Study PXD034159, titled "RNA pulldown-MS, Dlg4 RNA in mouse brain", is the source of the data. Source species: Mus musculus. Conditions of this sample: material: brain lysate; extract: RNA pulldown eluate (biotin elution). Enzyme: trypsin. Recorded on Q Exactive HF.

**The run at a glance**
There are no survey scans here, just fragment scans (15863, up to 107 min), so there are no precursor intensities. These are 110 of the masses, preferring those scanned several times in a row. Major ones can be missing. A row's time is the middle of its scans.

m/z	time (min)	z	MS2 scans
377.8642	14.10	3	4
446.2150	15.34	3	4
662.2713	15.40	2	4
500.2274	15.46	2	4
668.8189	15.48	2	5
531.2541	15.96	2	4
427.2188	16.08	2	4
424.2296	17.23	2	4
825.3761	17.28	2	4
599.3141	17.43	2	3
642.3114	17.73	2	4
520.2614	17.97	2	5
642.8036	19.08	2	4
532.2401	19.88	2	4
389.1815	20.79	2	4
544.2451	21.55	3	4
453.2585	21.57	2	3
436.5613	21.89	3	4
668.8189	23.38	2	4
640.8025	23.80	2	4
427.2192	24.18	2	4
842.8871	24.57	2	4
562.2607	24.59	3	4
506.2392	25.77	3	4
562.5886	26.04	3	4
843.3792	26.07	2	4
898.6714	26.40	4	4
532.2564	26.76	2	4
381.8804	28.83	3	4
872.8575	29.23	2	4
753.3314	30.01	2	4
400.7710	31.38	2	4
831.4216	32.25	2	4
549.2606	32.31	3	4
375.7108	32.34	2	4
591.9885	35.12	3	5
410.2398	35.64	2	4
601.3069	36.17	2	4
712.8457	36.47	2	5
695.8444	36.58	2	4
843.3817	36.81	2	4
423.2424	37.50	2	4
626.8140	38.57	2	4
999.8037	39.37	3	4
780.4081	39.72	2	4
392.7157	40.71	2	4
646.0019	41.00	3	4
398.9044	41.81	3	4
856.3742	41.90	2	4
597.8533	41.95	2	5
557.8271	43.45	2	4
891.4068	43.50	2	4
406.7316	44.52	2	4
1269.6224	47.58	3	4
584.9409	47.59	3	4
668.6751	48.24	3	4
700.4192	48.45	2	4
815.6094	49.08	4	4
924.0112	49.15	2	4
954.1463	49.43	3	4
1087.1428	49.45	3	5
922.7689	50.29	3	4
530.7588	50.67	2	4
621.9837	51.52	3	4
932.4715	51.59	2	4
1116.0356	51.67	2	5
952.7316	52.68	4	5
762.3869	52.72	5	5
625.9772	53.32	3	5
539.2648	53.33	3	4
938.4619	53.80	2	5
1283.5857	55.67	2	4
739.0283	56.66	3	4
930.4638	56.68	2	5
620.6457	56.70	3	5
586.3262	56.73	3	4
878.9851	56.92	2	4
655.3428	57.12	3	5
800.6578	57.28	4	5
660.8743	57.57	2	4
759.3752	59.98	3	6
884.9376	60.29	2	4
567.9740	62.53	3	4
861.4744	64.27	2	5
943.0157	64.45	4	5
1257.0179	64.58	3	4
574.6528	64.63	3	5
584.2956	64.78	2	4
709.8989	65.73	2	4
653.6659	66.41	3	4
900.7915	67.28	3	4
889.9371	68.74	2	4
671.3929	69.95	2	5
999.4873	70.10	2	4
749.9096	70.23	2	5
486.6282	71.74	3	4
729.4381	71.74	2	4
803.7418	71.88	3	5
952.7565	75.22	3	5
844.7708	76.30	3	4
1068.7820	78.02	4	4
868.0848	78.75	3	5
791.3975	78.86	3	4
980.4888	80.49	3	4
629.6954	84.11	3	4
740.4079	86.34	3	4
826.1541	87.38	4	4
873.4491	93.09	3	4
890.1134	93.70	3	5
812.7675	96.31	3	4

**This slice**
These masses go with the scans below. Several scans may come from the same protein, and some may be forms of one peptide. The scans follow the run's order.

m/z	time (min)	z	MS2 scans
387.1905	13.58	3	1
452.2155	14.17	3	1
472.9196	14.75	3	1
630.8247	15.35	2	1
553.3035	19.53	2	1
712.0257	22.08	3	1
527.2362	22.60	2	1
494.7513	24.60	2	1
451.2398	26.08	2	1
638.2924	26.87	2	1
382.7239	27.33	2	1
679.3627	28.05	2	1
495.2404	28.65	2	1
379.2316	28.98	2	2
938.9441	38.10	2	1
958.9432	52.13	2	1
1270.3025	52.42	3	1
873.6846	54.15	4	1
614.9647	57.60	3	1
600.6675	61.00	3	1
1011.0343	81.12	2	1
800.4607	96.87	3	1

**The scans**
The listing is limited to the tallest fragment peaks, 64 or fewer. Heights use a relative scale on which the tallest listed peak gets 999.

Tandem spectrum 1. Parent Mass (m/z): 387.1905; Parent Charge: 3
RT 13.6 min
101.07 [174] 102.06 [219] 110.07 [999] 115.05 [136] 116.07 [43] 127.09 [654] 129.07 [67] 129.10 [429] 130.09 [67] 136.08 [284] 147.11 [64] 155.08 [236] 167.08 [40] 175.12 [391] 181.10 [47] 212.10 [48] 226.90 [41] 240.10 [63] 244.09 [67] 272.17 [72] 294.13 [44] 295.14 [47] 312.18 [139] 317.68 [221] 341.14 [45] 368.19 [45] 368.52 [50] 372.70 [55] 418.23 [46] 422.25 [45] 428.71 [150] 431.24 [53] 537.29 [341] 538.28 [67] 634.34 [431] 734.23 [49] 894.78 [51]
Matched peaks:
ion	m/z
y1 +R	175.12
y4 +SKM[Oxidation]	537.29
y5 +P	634.34
y5++	317.68
Imm-H	110.07
Sequence: TDAHTPSKM[Oxidation]R (very likely)

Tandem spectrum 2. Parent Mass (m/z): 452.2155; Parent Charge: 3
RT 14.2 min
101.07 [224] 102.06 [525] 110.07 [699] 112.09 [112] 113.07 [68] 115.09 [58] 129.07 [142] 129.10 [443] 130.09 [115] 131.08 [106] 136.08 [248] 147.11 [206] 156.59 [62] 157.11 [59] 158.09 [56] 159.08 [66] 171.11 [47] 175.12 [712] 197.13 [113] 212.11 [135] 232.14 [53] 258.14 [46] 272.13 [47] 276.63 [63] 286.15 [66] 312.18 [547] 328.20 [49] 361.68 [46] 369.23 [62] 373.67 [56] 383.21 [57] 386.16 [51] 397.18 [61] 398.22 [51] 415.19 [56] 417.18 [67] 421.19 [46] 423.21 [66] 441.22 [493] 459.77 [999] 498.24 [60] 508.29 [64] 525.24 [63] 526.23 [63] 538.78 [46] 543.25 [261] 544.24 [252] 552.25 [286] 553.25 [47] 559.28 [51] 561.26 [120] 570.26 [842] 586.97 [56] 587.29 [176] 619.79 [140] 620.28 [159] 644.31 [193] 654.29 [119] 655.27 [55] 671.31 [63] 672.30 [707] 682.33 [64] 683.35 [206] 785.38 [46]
Matched peaks:
ion	m/z
y1 +R	175.12
y2 +H	312.18
y2++	156.59
y3 +E	441.22
y4 +E	570.26
b2 +ER	286.15
b3 +E	415.19
b4 +Q	543.25
b4++	272.13
b5 +Q[Deamidated]	672.30
b6 +I	785.38
y1-H2O	157.11
y1-NH3	158.09
y3-H2O	423.21
y3-H2O++	212.11
y4-H2O	552.25
y4-H2O++	276.63
b3-H2O	397.18
b4-H2O	525.24
b4-NH3	526.23
b5-H2O	654.29
b5-NH3	655.27
a1	102.06
Imm-Q	101.07
Imm-H	110.07
Imm-R-NH3	112.09
Sequence: EREQQ[Deamidated]IEEHR (very likely); or EREQ[Deamidated]QIEEHR (long shot)

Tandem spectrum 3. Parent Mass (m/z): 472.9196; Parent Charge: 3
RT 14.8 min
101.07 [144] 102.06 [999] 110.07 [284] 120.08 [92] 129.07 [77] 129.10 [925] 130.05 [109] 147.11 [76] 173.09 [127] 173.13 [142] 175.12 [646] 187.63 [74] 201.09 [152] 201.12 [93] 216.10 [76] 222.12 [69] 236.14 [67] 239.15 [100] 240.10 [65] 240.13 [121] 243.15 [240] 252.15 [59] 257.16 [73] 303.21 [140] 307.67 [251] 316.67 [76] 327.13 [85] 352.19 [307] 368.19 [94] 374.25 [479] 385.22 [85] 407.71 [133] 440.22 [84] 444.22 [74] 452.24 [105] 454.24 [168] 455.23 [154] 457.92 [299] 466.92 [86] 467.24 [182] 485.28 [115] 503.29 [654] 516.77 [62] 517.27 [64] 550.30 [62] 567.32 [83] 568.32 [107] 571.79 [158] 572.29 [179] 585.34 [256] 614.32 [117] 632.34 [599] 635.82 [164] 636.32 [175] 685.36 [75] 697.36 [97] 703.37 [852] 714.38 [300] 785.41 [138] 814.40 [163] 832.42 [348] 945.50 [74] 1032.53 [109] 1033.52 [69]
Matched peaks:
ion	m/z
y1 +R	175.12
y2 +K	303.21
y3 +A	374.25
y3++	187.63
y4 +E	503.29
y4++	252.15
y5 +E	632.34
y5++	316.67
y6 +A	703.37
y6++	352.19
y7 +E	832.42
y8 +L	945.50
y9 +S	1032.53
y9++	516.77
b2 +KQ	257.16
b3 +Q	385.22
b5 +SL	585.34
b6 +E	714.38
b7 +A	785.41
y4-H2O	485.28
y4-H2O++	243.15
y5-H2O	614.32
y5-H2O++	307.67
y6-H2O	685.36
y7-H2O	814.40
y7-H2O++	407.71
y10-H2O++	571.79
y10-NH3++	572.29
y11-H2O++	635.82
y11-NH3++	636.32
b2-H2O	239.15
b2-NH3	240.13
b2-H2O++	120.08
b3-NH3	368.19
b4-H2O	454.24
b5-H2O	567.32
b6-NH3	697.36
precursor-NH3+++	467.24
internal EA-CO	173.09
internal SL-CO	173.13
internal EA	201.09
internal SL	201.12
internal QS	216.10
Imm-Q	101.07
Imm-E	102.06
y9++ M+1	517.27
Sequence: KQQSLEAEEAKR (near certain)

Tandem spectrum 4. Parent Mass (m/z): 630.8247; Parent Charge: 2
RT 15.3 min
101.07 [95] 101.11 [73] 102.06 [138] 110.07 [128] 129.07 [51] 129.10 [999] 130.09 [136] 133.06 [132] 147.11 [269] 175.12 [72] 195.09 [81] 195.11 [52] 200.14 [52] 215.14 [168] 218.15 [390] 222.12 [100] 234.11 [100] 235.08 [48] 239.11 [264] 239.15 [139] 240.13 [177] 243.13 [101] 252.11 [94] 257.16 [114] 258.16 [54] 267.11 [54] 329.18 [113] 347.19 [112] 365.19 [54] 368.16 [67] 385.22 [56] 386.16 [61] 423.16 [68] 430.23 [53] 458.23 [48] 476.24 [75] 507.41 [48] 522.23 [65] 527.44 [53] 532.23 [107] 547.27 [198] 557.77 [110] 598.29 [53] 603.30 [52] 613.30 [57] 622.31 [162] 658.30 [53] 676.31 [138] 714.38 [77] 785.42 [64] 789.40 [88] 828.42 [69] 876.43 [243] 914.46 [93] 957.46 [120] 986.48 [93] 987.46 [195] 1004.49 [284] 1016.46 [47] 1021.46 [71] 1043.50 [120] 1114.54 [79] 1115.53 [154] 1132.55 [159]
Relative to scan 3, the neutral mass is about 156.10 Da lighter. Recurring here: that scan's b2, b3, b6 and b7. Shifted by that mass: that scan's y2 to 147.11 (y1 here), y3 to 218.15 (y2 here), y4 to 347.19 (y3 here), y5 to 476.24 (y4 here), y6 to 547.27 (y5 here).
Matched peaks:
ion	m/z
y1 +K	147.11
y2 +A	218.15
y3 +E	347.19
y4 +E	476.24
y5 +A	547.27
y6 +E	676.31
y7 +L	789.40
y8 +S	876.43
y9 +Q	1004.49
y10 +Q	1132.55
b2 +KQ	257.16
b3 +Q	385.22
b6 +SLE	714.38
b7 +A	785.42
b8 +E	914.46
b9 +E	1043.50
b10 +A	1114.54
b10++	557.77
y1-H2O	129.10
y1-NH3	130.09
y2-H2O	200.14
y3-H2O	329.18
y4-H2O	458.23
y6-H2O	658.30
y9-H2O	986.48
y9-NH3	987.46
y10-NH3	1115.53
b2-H2O	239.15
b2-NH3	240.13
a1	101.11
precursor-NH3++	622.31
internal LE-CO	215.14
internal LE	243.13
Imm-Q	101.07
Imm-E	102.06
Sequence: KQQSLEAEEAK (near certain)

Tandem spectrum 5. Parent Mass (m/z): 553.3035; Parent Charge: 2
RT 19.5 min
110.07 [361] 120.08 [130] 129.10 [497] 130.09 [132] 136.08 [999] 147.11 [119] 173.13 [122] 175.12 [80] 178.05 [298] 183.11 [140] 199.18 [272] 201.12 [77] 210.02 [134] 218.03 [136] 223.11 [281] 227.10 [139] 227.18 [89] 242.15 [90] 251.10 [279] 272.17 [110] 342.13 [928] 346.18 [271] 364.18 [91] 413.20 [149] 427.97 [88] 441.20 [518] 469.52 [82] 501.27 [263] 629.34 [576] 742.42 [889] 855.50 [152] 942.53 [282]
Matched peaks:
ion	m/z
y1 +R	175.12
y5	629.34
y6 +I	742.42
y7 +I	855.50
y8 +S	942.53
b2 +YS	251.10
b3 +I	364.18
b3-H2O	346.18
a2	223.11
internal SI-CO	173.13
internal SI-H2O	183.11
internal II-CO	199.18
internal SI	201.12
internal II	227.18
Imm-Y	136.08
Sequence: YSIIKPDNR (toss-up); or YISIKPDNR (long shot)

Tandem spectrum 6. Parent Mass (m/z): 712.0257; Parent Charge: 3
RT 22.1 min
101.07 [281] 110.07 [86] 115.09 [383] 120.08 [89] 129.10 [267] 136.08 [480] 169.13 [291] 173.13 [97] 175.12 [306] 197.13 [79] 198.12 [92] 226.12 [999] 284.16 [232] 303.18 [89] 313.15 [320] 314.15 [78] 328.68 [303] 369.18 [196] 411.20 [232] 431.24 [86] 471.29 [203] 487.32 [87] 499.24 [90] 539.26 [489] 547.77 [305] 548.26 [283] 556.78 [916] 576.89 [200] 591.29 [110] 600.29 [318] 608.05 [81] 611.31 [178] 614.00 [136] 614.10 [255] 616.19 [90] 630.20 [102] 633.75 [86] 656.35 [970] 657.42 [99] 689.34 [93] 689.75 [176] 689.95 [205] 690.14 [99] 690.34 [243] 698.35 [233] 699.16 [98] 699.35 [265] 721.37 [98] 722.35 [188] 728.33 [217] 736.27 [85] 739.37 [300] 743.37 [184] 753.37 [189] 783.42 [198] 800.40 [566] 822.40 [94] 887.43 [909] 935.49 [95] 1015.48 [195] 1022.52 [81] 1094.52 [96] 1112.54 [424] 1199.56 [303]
Matched peaks:
ion	m/z
y1 +R	175.12
y2 +Q	303.18
y3 +Q	431.24
y5 +PQ	656.35
y5++	328.68
y6 +S	743.37
y7 +G	800.40
y8 +S	887.43
y9 +Q	1015.48
y10 +P	1112.54
y10++	556.78
y11 +S	1199.56
y11++	600.29
y13++ +PV	698.35
b6	611.31
b7 +Q	739.37
b9 +PV	935.49
b10 +S	1022.52
y9-H2O++	499.24
y10-H2O	1094.52
y10-H2O++	547.77
y10-NH3++	548.26
y11-H2O++	591.29
y13-H2O++	689.34
y14-H2O++	753.37
b7-H2O	721.37
b7-NH3	722.35
a2	173.13
internal PV-CO	169.13
internal PV	197.13
internal PQ-CO	198.12
internal PQ	226.12
internal PVS	284.16
internal SPQ	313.15
internal QGQ	314.15
internal PQGQ	411.20
internal PQGQQ	539.26
Imm-Q	101.07
Sequence: LSPQGQQPVSPQSGSPQQQR (near certain)

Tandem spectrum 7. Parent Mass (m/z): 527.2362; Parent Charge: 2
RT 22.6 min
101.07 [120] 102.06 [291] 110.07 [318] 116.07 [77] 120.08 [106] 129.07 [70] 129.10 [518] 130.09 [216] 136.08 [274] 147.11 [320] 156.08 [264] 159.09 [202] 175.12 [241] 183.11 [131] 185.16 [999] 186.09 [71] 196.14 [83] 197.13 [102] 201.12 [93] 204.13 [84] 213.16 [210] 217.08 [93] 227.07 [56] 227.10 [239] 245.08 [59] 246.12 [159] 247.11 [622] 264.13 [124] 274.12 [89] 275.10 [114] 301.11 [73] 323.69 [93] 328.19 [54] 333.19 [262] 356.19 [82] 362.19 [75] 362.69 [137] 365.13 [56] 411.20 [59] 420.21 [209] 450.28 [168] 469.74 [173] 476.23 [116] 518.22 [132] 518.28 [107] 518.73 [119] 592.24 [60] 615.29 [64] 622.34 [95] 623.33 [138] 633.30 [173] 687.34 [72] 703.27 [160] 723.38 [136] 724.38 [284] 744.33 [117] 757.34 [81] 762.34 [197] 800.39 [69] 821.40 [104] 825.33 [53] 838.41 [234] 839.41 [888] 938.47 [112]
Matched peaks:
ion	m/z
y1 +K	147.11
y2 +W	333.19
y4 +GQ	518.28
y5 +D	633.30
y6 +E	762.34
y1-H2O	129.10
y1-NH3	130.09
y6-H2O	744.33
b2-H2O	274.12
b2-NH3	275.10
b6-H2O	703.27
a1	101.07
a2	264.13
precursor-NH3++	518.73
internal DGQ	301.11
Imm-E	102.06
Imm-Y	136.08
Imm-W	159.09
Sequence: QYEDGQWK (near certain)
Another precursor seems to contribute: LVDTGDKFR/2 at m/z 525.78, with y1 175.12, b2 213.16, b3 328.19, y3 450.28, y6 723.38, y7 838.41

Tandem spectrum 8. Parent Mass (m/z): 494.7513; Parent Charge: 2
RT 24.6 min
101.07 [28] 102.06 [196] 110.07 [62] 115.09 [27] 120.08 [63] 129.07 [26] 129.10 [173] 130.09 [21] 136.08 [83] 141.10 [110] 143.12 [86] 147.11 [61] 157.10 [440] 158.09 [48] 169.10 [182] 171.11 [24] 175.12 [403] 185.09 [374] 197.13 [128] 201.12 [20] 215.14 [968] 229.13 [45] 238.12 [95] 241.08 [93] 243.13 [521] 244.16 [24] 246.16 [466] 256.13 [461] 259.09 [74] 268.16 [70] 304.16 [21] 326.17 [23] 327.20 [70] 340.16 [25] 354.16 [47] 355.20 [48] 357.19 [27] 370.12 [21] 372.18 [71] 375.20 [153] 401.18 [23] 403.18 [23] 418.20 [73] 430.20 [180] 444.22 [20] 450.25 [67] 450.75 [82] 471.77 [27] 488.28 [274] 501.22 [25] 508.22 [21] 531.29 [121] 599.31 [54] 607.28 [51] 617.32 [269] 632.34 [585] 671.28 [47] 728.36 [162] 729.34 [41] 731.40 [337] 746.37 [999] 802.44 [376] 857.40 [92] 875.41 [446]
Matched peaks:
ion	m/z
y1 +R	175.12
y2 +A	246.16
y3 +E	375.20
y4 +L	488.28
y5 +E	617.32
y6 +E	746.37
y7 +E	875.41
b2 +LE	243.13
b3 +E	372.18
b4 +E	501.22
y1-NH3	158.09
y2-NH3	229.13
y3-H2O	357.19
y5-H2O	599.31
y6-H2O	728.36
y6-NH3	729.34
y7-H2O	857.40
b3-H2O	354.16
a2	215.14
internal EE-H2O	241.08
internal EE	259.09
Imm-E	102.06
Sequence: LEEELEAR (near certain)
Another precursor seems to contribute: SPAVTLNER/2 at m/z 493.77, with b2 185.09, b3 256.13, y2 304.16, b4 355.20, y3 418.20, y4 531.29, y5 632.34, y6 731.40, y7 802.44

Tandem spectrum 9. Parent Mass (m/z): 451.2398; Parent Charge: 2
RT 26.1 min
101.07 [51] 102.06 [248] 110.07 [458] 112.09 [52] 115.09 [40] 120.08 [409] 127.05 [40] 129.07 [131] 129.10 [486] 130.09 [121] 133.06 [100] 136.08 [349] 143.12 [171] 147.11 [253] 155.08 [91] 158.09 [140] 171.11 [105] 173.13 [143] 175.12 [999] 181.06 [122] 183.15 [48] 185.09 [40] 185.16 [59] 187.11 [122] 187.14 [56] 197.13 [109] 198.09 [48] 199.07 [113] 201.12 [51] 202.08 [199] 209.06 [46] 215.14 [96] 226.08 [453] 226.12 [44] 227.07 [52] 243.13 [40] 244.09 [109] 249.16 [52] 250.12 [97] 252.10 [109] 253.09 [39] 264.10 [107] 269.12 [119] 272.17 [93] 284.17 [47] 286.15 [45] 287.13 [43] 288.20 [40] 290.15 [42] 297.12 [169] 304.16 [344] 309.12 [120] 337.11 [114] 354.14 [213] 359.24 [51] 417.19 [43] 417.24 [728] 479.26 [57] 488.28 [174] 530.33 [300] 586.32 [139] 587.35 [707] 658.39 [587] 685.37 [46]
Matched peaks:
ion	m/z
y1 +R	175.12
y2 +E	304.16
y3 +L	417.24
y4 +L	530.33
y5 +G	587.35
y6 +A	658.39
b2 +EN	244.09
y1-NH3	158.09
y2-H2O	286.15
b2-H2O	226.08
b2-NH3	227.07
b3-H2O	297.12
b4-H2O	354.14
a1	102.06
a3	287.13
internal AG-CO	101.07
internal AG	129.07
internal GL-CO	143.12
internal GL	171.11
internal LE-CO	215.14
internal LE	243.13
Imm-R-NH3	112.09
Sequence: ENAGLLER (near certain)

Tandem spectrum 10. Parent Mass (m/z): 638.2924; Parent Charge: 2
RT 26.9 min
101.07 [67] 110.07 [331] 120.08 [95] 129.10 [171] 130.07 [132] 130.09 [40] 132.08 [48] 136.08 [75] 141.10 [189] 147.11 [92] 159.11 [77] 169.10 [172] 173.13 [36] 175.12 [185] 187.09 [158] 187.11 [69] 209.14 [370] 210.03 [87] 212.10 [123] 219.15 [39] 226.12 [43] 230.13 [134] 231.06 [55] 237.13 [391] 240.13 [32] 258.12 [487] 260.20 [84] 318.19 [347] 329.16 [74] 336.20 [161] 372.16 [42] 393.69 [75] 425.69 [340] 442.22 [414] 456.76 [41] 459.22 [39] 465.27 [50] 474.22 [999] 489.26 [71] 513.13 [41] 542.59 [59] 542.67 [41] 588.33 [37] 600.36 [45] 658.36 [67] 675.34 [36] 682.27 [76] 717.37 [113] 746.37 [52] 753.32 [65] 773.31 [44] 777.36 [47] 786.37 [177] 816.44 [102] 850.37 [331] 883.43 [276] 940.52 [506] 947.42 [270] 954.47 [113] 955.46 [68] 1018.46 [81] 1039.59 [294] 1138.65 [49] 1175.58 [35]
Matched peaks:
ion	m/z
y1 +R	175.12
y7	753.32
y8 +P	850.37
y8++	425.69
y9 +P	947.42
y9++	474.22
y10 +A	1018.46
b2 +AW	258.12
b3 +A	329.16
y8-CH4SO	786.37
y8-CH4SO++	393.69
y9-CH4SO	883.43
y9-CH4SO++	442.22
y10-CH4SO	954.47
a2	230.13
Sequence: AWAPPASSM[Oxidation]ADR (near certain)

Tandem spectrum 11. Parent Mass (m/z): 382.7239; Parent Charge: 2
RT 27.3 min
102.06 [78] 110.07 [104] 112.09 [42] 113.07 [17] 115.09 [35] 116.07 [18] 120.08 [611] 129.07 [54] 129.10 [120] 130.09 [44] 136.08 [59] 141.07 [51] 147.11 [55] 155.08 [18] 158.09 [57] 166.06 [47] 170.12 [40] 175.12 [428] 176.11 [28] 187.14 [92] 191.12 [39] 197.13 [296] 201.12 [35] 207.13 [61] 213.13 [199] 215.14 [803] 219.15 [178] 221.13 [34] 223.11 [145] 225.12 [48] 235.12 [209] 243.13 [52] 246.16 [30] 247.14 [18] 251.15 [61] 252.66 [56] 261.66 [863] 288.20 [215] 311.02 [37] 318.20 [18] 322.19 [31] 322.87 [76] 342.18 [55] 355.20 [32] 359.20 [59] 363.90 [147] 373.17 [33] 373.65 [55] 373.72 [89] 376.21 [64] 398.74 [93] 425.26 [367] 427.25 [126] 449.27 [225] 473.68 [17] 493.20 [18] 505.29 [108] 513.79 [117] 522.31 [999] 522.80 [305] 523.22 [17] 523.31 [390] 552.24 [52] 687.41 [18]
Matched peaks: none
Sequence: unassigned

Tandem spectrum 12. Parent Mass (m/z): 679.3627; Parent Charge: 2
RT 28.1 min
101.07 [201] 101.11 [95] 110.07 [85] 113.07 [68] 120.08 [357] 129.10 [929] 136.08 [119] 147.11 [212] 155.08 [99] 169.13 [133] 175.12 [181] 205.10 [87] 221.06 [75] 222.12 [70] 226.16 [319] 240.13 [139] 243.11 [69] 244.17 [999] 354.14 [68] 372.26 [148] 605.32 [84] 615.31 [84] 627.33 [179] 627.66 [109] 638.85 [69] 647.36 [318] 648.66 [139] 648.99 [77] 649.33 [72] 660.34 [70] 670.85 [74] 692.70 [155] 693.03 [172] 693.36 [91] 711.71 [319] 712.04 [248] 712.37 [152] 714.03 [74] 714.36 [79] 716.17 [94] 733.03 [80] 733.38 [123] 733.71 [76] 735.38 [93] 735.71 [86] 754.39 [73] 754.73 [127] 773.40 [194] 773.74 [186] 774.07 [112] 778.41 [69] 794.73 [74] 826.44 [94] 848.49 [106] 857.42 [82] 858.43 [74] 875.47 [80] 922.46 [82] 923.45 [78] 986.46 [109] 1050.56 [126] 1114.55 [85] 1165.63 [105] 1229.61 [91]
Matched peaks:
ion	m/z
y1 +K	147.11
y2 +P	244.17
y3 +K	372.26
y7	848.49
y10 +SM[Oxidation]F	1229.61
y10++	615.31
b7	857.42
b8 +E	986.46
b9 +K	1114.55
y1-H2O	129.10
y2-H2O	226.16
y10-CH4SO	1165.63
b9-CH4SO	1050.56
a1	101.11
precursor-CH4SO++	647.36
precursor-NH3++	670.85
Imm-F	120.08
Sequence: KSM[Oxidation]FTFVEKPK (near certain)

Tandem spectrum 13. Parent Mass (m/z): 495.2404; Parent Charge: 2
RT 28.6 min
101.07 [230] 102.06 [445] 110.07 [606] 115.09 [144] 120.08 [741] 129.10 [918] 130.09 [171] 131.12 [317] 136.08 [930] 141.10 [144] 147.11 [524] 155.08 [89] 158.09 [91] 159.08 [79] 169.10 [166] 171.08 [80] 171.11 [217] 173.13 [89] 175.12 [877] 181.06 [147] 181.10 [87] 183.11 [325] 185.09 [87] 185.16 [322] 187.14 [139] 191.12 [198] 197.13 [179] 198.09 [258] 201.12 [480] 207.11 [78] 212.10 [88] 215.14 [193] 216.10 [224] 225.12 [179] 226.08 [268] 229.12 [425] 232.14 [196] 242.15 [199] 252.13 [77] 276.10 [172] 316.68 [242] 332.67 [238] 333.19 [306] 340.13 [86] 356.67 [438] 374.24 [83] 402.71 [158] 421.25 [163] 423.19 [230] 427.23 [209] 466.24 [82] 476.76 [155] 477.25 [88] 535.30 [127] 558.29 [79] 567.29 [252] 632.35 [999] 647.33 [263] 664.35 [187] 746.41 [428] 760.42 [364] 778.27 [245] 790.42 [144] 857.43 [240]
Matched peaks:
ion	m/z
y1 +R	175.12
y2 +G	232.14
y3 +T	333.19
y5 +AY	567.29
y6 +P	664.35
y6++	332.67
b4	423.19
y1-NH3	158.09
a2	183.11
Imm-Q	101.07
Imm-Y	136.08
Sequence: [Gln->pyro-Glu]-QVDPAYTGR (very likely)

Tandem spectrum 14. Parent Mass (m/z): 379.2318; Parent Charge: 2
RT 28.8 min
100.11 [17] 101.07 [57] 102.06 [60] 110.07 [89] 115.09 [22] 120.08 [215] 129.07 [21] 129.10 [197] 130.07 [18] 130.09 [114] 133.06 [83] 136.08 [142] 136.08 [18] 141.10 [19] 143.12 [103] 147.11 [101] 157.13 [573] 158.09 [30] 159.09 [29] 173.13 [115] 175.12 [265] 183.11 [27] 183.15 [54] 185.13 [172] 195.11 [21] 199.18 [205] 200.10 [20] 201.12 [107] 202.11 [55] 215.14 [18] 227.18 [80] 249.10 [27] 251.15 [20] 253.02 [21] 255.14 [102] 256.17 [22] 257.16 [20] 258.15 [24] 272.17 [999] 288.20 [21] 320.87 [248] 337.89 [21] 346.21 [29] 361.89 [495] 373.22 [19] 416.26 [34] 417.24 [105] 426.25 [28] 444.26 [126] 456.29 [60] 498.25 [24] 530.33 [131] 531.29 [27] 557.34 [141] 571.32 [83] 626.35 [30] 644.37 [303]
Matched peaks:
ion	m/z
y1 +R	175.12
y2 +P	272.17
y3 +T	373.22
y4 +A	444.26
y5 +L	557.34
y6 +S	644.37
b2 +IS	201.12
y1-NH3	158.09
y2-NH3	255.14
y4-H2O	426.25
b2-H2O	183.11
a2	173.13
Sequence: ISLATPR (near certain)

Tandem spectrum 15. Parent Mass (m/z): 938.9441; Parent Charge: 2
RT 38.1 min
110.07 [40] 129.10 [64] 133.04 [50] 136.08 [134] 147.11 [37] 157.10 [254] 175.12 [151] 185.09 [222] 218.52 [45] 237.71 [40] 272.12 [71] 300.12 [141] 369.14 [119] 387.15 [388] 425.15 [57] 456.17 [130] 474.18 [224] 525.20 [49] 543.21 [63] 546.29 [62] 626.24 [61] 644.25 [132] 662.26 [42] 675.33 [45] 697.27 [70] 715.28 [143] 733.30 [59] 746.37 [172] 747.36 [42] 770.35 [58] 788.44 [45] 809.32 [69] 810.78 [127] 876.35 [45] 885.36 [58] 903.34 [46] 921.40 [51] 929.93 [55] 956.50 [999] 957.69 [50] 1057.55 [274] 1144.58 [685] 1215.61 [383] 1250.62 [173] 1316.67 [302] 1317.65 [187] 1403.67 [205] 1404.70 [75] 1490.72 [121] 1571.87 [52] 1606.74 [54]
Matched peaks:
ion	m/z
y1 +R	175.12
y4 +Q[Deamidated]IE	546.29
y5 +E	675.33
y6 +A	746.37
y8 +PI	956.50
y9 +T	1057.55
y10 +S	1144.58
y11 +A	1215.61
y12 +T	1316.67
y14 +SS	1490.72
b2 +SP	185.09
b3 +S	272.12
b4 +D	387.15
b5 +S	474.18
b7 +ST	662.26
b8 +A	733.30
b4-H2O	369.14
b5-H2O	456.17
b6-H2O	543.21
b7-H2O	644.25
a2	157.10
precursor-H2O++	929.93
internal PSD	300.12
Sequence: SPSDSSTASTPIAEQ[Deamidated]IER (very likely)

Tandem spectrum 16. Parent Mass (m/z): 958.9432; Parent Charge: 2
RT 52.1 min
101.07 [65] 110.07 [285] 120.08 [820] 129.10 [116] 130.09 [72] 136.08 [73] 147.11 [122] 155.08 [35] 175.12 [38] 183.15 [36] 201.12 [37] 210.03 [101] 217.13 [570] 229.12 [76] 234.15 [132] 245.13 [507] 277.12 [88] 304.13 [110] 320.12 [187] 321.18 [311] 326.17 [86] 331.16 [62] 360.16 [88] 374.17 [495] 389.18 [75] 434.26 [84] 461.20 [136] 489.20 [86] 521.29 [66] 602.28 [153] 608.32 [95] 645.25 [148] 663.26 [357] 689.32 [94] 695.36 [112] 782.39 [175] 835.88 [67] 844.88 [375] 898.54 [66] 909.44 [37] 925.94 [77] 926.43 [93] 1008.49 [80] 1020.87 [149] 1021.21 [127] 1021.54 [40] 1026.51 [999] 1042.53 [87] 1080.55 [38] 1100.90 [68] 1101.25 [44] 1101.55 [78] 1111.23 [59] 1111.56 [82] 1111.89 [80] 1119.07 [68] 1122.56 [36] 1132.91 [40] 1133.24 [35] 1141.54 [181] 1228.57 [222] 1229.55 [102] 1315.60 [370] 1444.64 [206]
Matched peaks:
ion	m/z
y1 +K	147.11
y2 +S	234.15
y3 +S	321.18
y4 +I	434.26
y5 +S	521.29
y6 +S	608.32
y7 +S	695.36
y8 +S	782.39
y10 +PF	1026.51
y11 +D	1141.54
y12 +S	1228.57
y13 +S	1315.60
y14 +E	1444.64
y16++ +PF	844.88
b2 +LD	229.12
b3 +P	326.17
b5 +FE	602.28
b6 +S	689.32
y1-H2O	129.10
y1-NH3	130.09
y10-H2O	1008.49
y16-H2O++	835.88
a2	201.12
internal PF-CO	217.13
internal PF	245.13
internal FE	277.12
internal DPF	360.16
internal PFE	374.17
internal PFES	461.20
internal DPFE	489.20
internal PFESSD	663.26
Imm-F	120.08
Sequence: LDPFESSDPFSSSSISSK (near certain)

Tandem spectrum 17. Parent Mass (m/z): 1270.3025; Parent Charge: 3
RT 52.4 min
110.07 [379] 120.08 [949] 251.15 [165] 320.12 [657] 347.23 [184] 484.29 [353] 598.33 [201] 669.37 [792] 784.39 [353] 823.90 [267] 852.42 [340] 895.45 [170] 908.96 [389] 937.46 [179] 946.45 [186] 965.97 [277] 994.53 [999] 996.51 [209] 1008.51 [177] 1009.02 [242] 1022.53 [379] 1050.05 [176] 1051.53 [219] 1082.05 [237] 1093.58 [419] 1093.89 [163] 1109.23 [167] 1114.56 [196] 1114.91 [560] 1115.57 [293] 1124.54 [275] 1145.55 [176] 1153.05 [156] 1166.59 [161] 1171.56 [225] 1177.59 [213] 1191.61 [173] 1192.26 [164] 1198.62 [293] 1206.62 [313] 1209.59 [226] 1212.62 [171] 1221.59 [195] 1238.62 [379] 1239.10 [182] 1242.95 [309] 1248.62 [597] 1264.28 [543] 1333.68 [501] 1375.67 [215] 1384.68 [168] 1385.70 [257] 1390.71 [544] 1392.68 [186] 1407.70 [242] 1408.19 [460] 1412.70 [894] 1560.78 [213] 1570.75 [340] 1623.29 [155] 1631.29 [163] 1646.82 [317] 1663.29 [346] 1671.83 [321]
Matched peaks: none
Sequence: unidentified

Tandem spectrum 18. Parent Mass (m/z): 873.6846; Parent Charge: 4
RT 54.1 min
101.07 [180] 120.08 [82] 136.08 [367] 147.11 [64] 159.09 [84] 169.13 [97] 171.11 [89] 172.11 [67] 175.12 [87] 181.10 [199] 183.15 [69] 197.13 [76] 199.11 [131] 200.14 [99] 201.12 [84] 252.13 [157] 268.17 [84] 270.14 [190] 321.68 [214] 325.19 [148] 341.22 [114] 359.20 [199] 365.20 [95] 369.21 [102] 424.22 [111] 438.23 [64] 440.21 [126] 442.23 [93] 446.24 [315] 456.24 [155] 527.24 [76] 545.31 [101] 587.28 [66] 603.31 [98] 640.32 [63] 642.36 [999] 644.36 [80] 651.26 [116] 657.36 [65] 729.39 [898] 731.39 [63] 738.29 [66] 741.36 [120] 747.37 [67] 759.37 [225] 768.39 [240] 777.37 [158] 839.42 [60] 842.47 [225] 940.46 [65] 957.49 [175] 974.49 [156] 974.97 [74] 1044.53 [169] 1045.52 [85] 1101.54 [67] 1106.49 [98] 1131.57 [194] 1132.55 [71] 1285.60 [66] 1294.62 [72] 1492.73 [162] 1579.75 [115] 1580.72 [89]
Matched peaks:
ion	m/z
y1 +R	175.12
y3 +PS	359.20
y4 +S	446.24
y5 +V	545.31
y6 +P	642.36
y6++	321.68
y7 +S	729.39
y7++	365.20
y8 +I	842.47
y9 +D	957.49
y10 +S	1044.53
y11 +S	1131.57
y12 +Y	1294.62
y14 +PT	1492.73
y15 +S	1579.75
y19++	974.49
b5	442.23
b8 +YTA	777.37
y9-NH3	940.46
b5-H2O	424.22
b6-H2O	587.28
b8-H2O	759.37
b13-H2O	1285.60
internal PV-CO	169.13
internal GL	171.11
internal PT-H2O	181.10
internal PV	197.13
internal PT	199.11
internal SL	201.12
internal TAP-H2O	252.13
internal PGL	268.17
internal TAP	270.14
internal PVQ	325.19
internal TAPV	369.21
internal PVQD	440.21
internal PTAVS	456.24
internal PVQDS	527.24
internal PGLYTA	603.31
internal PTYSSD	651.26
Imm-Q	101.07
Imm-Y	136.08
Sequence: SSPGLYTAPVQDSLQPTAVSPTYSSDISPVSPSR (near certain)

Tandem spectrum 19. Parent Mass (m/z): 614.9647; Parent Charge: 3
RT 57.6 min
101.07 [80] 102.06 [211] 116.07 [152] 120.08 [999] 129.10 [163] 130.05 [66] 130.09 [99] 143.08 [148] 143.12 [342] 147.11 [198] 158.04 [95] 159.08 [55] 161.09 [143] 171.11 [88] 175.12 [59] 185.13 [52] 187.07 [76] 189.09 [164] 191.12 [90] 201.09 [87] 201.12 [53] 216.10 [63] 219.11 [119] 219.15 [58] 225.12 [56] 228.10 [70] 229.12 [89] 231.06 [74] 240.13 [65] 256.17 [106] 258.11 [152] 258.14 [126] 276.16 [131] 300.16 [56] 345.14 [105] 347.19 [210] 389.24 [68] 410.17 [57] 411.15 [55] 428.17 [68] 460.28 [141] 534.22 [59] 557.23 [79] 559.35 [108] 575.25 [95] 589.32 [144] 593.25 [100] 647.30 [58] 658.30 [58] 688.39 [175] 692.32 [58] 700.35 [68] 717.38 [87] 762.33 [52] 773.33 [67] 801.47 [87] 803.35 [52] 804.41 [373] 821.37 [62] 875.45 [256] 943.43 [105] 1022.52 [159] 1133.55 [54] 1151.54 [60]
Matched peaks: none
Sequence: not identified

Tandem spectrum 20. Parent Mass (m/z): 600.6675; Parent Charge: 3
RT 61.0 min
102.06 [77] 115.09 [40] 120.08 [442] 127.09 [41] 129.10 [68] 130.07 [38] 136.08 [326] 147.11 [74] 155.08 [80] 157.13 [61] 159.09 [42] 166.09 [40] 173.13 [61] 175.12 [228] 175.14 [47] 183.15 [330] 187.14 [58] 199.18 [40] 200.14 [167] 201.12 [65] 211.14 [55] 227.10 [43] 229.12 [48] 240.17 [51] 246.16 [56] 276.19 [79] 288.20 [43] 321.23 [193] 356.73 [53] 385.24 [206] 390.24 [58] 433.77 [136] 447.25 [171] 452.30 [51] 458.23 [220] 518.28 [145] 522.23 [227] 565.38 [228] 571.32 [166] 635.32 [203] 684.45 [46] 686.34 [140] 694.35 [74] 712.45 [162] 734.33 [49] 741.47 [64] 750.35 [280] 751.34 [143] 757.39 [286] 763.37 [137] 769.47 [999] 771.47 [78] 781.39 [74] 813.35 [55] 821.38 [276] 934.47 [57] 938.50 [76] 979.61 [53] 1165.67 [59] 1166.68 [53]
Matched peaks:
ion	m/z
y1 +R	175.12
y4 +AM[Oxidation]E	522.23
y5 +I	635.32
y6 +D	750.35
y7 +A	821.38
y8 +I	934.47
b4	452.30
b5 +L	565.38
b6 +F	712.45
b6++	356.73
b7 +G	769.47
b7++	385.24
b8++ +P	433.77
b9 +I	979.61
b11 +AD	1165.67
y4-CH4SO	458.23
y5-CH4SO	571.32
y6-CH4SO	686.34
y7-CH4SO	757.39
a7	741.47
internal GP-CO	127.09
internal GP	155.08
internal PI-CO	183.15
internal DI-CO	201.12
internal PI	211.14
internal DI	229.12
Imm-E	102.06
Imm-F	120.08
Sequence: RPVVLFGPIADIAM[Oxidation]ER (near certain)

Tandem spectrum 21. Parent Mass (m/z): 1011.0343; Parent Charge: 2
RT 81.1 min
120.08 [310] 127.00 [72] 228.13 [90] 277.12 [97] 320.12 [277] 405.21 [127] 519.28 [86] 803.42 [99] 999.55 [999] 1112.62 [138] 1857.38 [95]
Matched peaks:
ion	m/z
y5	519.28
y8 +NGL	803.42
y10 +PV	999.55
y11 +L	1112.62
b3 +FDG	320.12
internal FE	277.12
Imm-F	120.08
Sequence: FDGIFESLLPVNGLLSGDK (very likely)

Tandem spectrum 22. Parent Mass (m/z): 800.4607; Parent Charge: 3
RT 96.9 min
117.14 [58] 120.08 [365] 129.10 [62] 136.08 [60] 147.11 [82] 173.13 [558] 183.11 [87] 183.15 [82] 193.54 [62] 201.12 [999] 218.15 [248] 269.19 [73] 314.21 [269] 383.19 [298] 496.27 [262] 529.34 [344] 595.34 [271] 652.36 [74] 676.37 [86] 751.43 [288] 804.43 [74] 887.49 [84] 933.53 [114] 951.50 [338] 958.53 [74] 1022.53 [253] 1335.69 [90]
Matched peaks:
ion	m/z
y1 +K	147.11
y2 +A	218.15
y5 +PTI	529.34
y6 +M[Oxidation]	676.37
y7 +Q	804.43
y8 +F	951.50
y9 +A	1022.53
b2 +SL	201.12
b3 +I	314.21
y1-H2O	129.10
y9-CH4SO	958.53
b2-H2O	183.11
a2	173.13
internal PLGD	383.19
internal PLGDL	496.27
internal PLGDLV	595.34
Imm-F	120.08
Sequence: SLIPLGDLVGVISIAFQM[Oxidation]PTIAK (very likely)

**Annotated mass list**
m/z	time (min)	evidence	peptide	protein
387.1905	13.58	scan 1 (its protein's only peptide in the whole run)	TDAHTPSKM[Oxidation]R	Exo1 (rests on one peptide)
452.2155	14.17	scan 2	EREQQ[Deamidated]IEEHR (site uncertain)	Dbn1
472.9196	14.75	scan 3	KQQSLEAEEAKR	Dbn1
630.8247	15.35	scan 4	KQQSLEAEEAK	Dbn1
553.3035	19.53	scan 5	YSIIKPDNR (uncertain)	-
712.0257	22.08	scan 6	LSPQGQQPVSPQSGSPQQQR	Syn3
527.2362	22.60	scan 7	QYEDGQWK	Mprip
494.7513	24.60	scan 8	LEEELEAR	a variant or close relative of Mprip
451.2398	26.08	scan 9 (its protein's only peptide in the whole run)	ENAGLLER	Iqsec1 (rests on one peptide)
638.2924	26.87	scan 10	AWAPPASSM[Oxidation]ADR	Synpo
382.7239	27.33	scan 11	no label	-
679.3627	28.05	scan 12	KSM[Oxidation]FTFVEKPK	Synpo
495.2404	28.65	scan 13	[Gln->pyro-Glu]-QVDPAYTGR	Eps15l1
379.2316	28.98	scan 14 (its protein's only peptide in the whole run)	ISLATPR	Nbea (or a close relative) (rests on one peptide)
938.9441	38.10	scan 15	SPSDSSTASTPIAEQ[Deamidated]IER	Dbn1
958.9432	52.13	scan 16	LDPFESSDPFSSSSISSK	Eps15l1
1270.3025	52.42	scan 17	no label	-
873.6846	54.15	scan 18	SSPGLYTAPVQDSLQPTAVSPTYSSDISPVSPSR	Synpo
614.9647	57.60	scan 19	no label	-
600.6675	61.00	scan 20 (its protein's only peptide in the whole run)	RPVVLFGPIADIAM[Oxidation]ER	Tjp2 (rests on one peptide)
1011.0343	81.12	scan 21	FDGIFESLLPVNGLLSGDK	Eps15l1
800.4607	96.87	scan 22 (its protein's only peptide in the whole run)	SLIPLGDLVGVISIAFQM[Oxidation]PTIAK	Ryr2 (rests on one peptide)

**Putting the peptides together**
- Scans 2, 3, 4 and 15: 4 peptides of Drebrin (Dbn1, Q9QXS6). These scans cover residues 227-236, 238-249 and 385-402 of its 706 residues.
- Scans 7 and 8: 2 peptides of Myosin phosphatase Rho-interacting protein (Mprip, P97434) or of its close relatives.
- Scans 10, 12 and 18: 3 peptides of Synaptopodin (Synpo, Q8CC35). These scans cover residues 500-511, 609-619 and 863-896 of its 929 residues.
- Scans 13, 16 and 21: 3 peptides of Epidermal growth factor receptor substrate 15-like 1 (Eps15l1, Q60902). These scans cover residues 25-33, 131-149 and 700-717 of its 907 residues.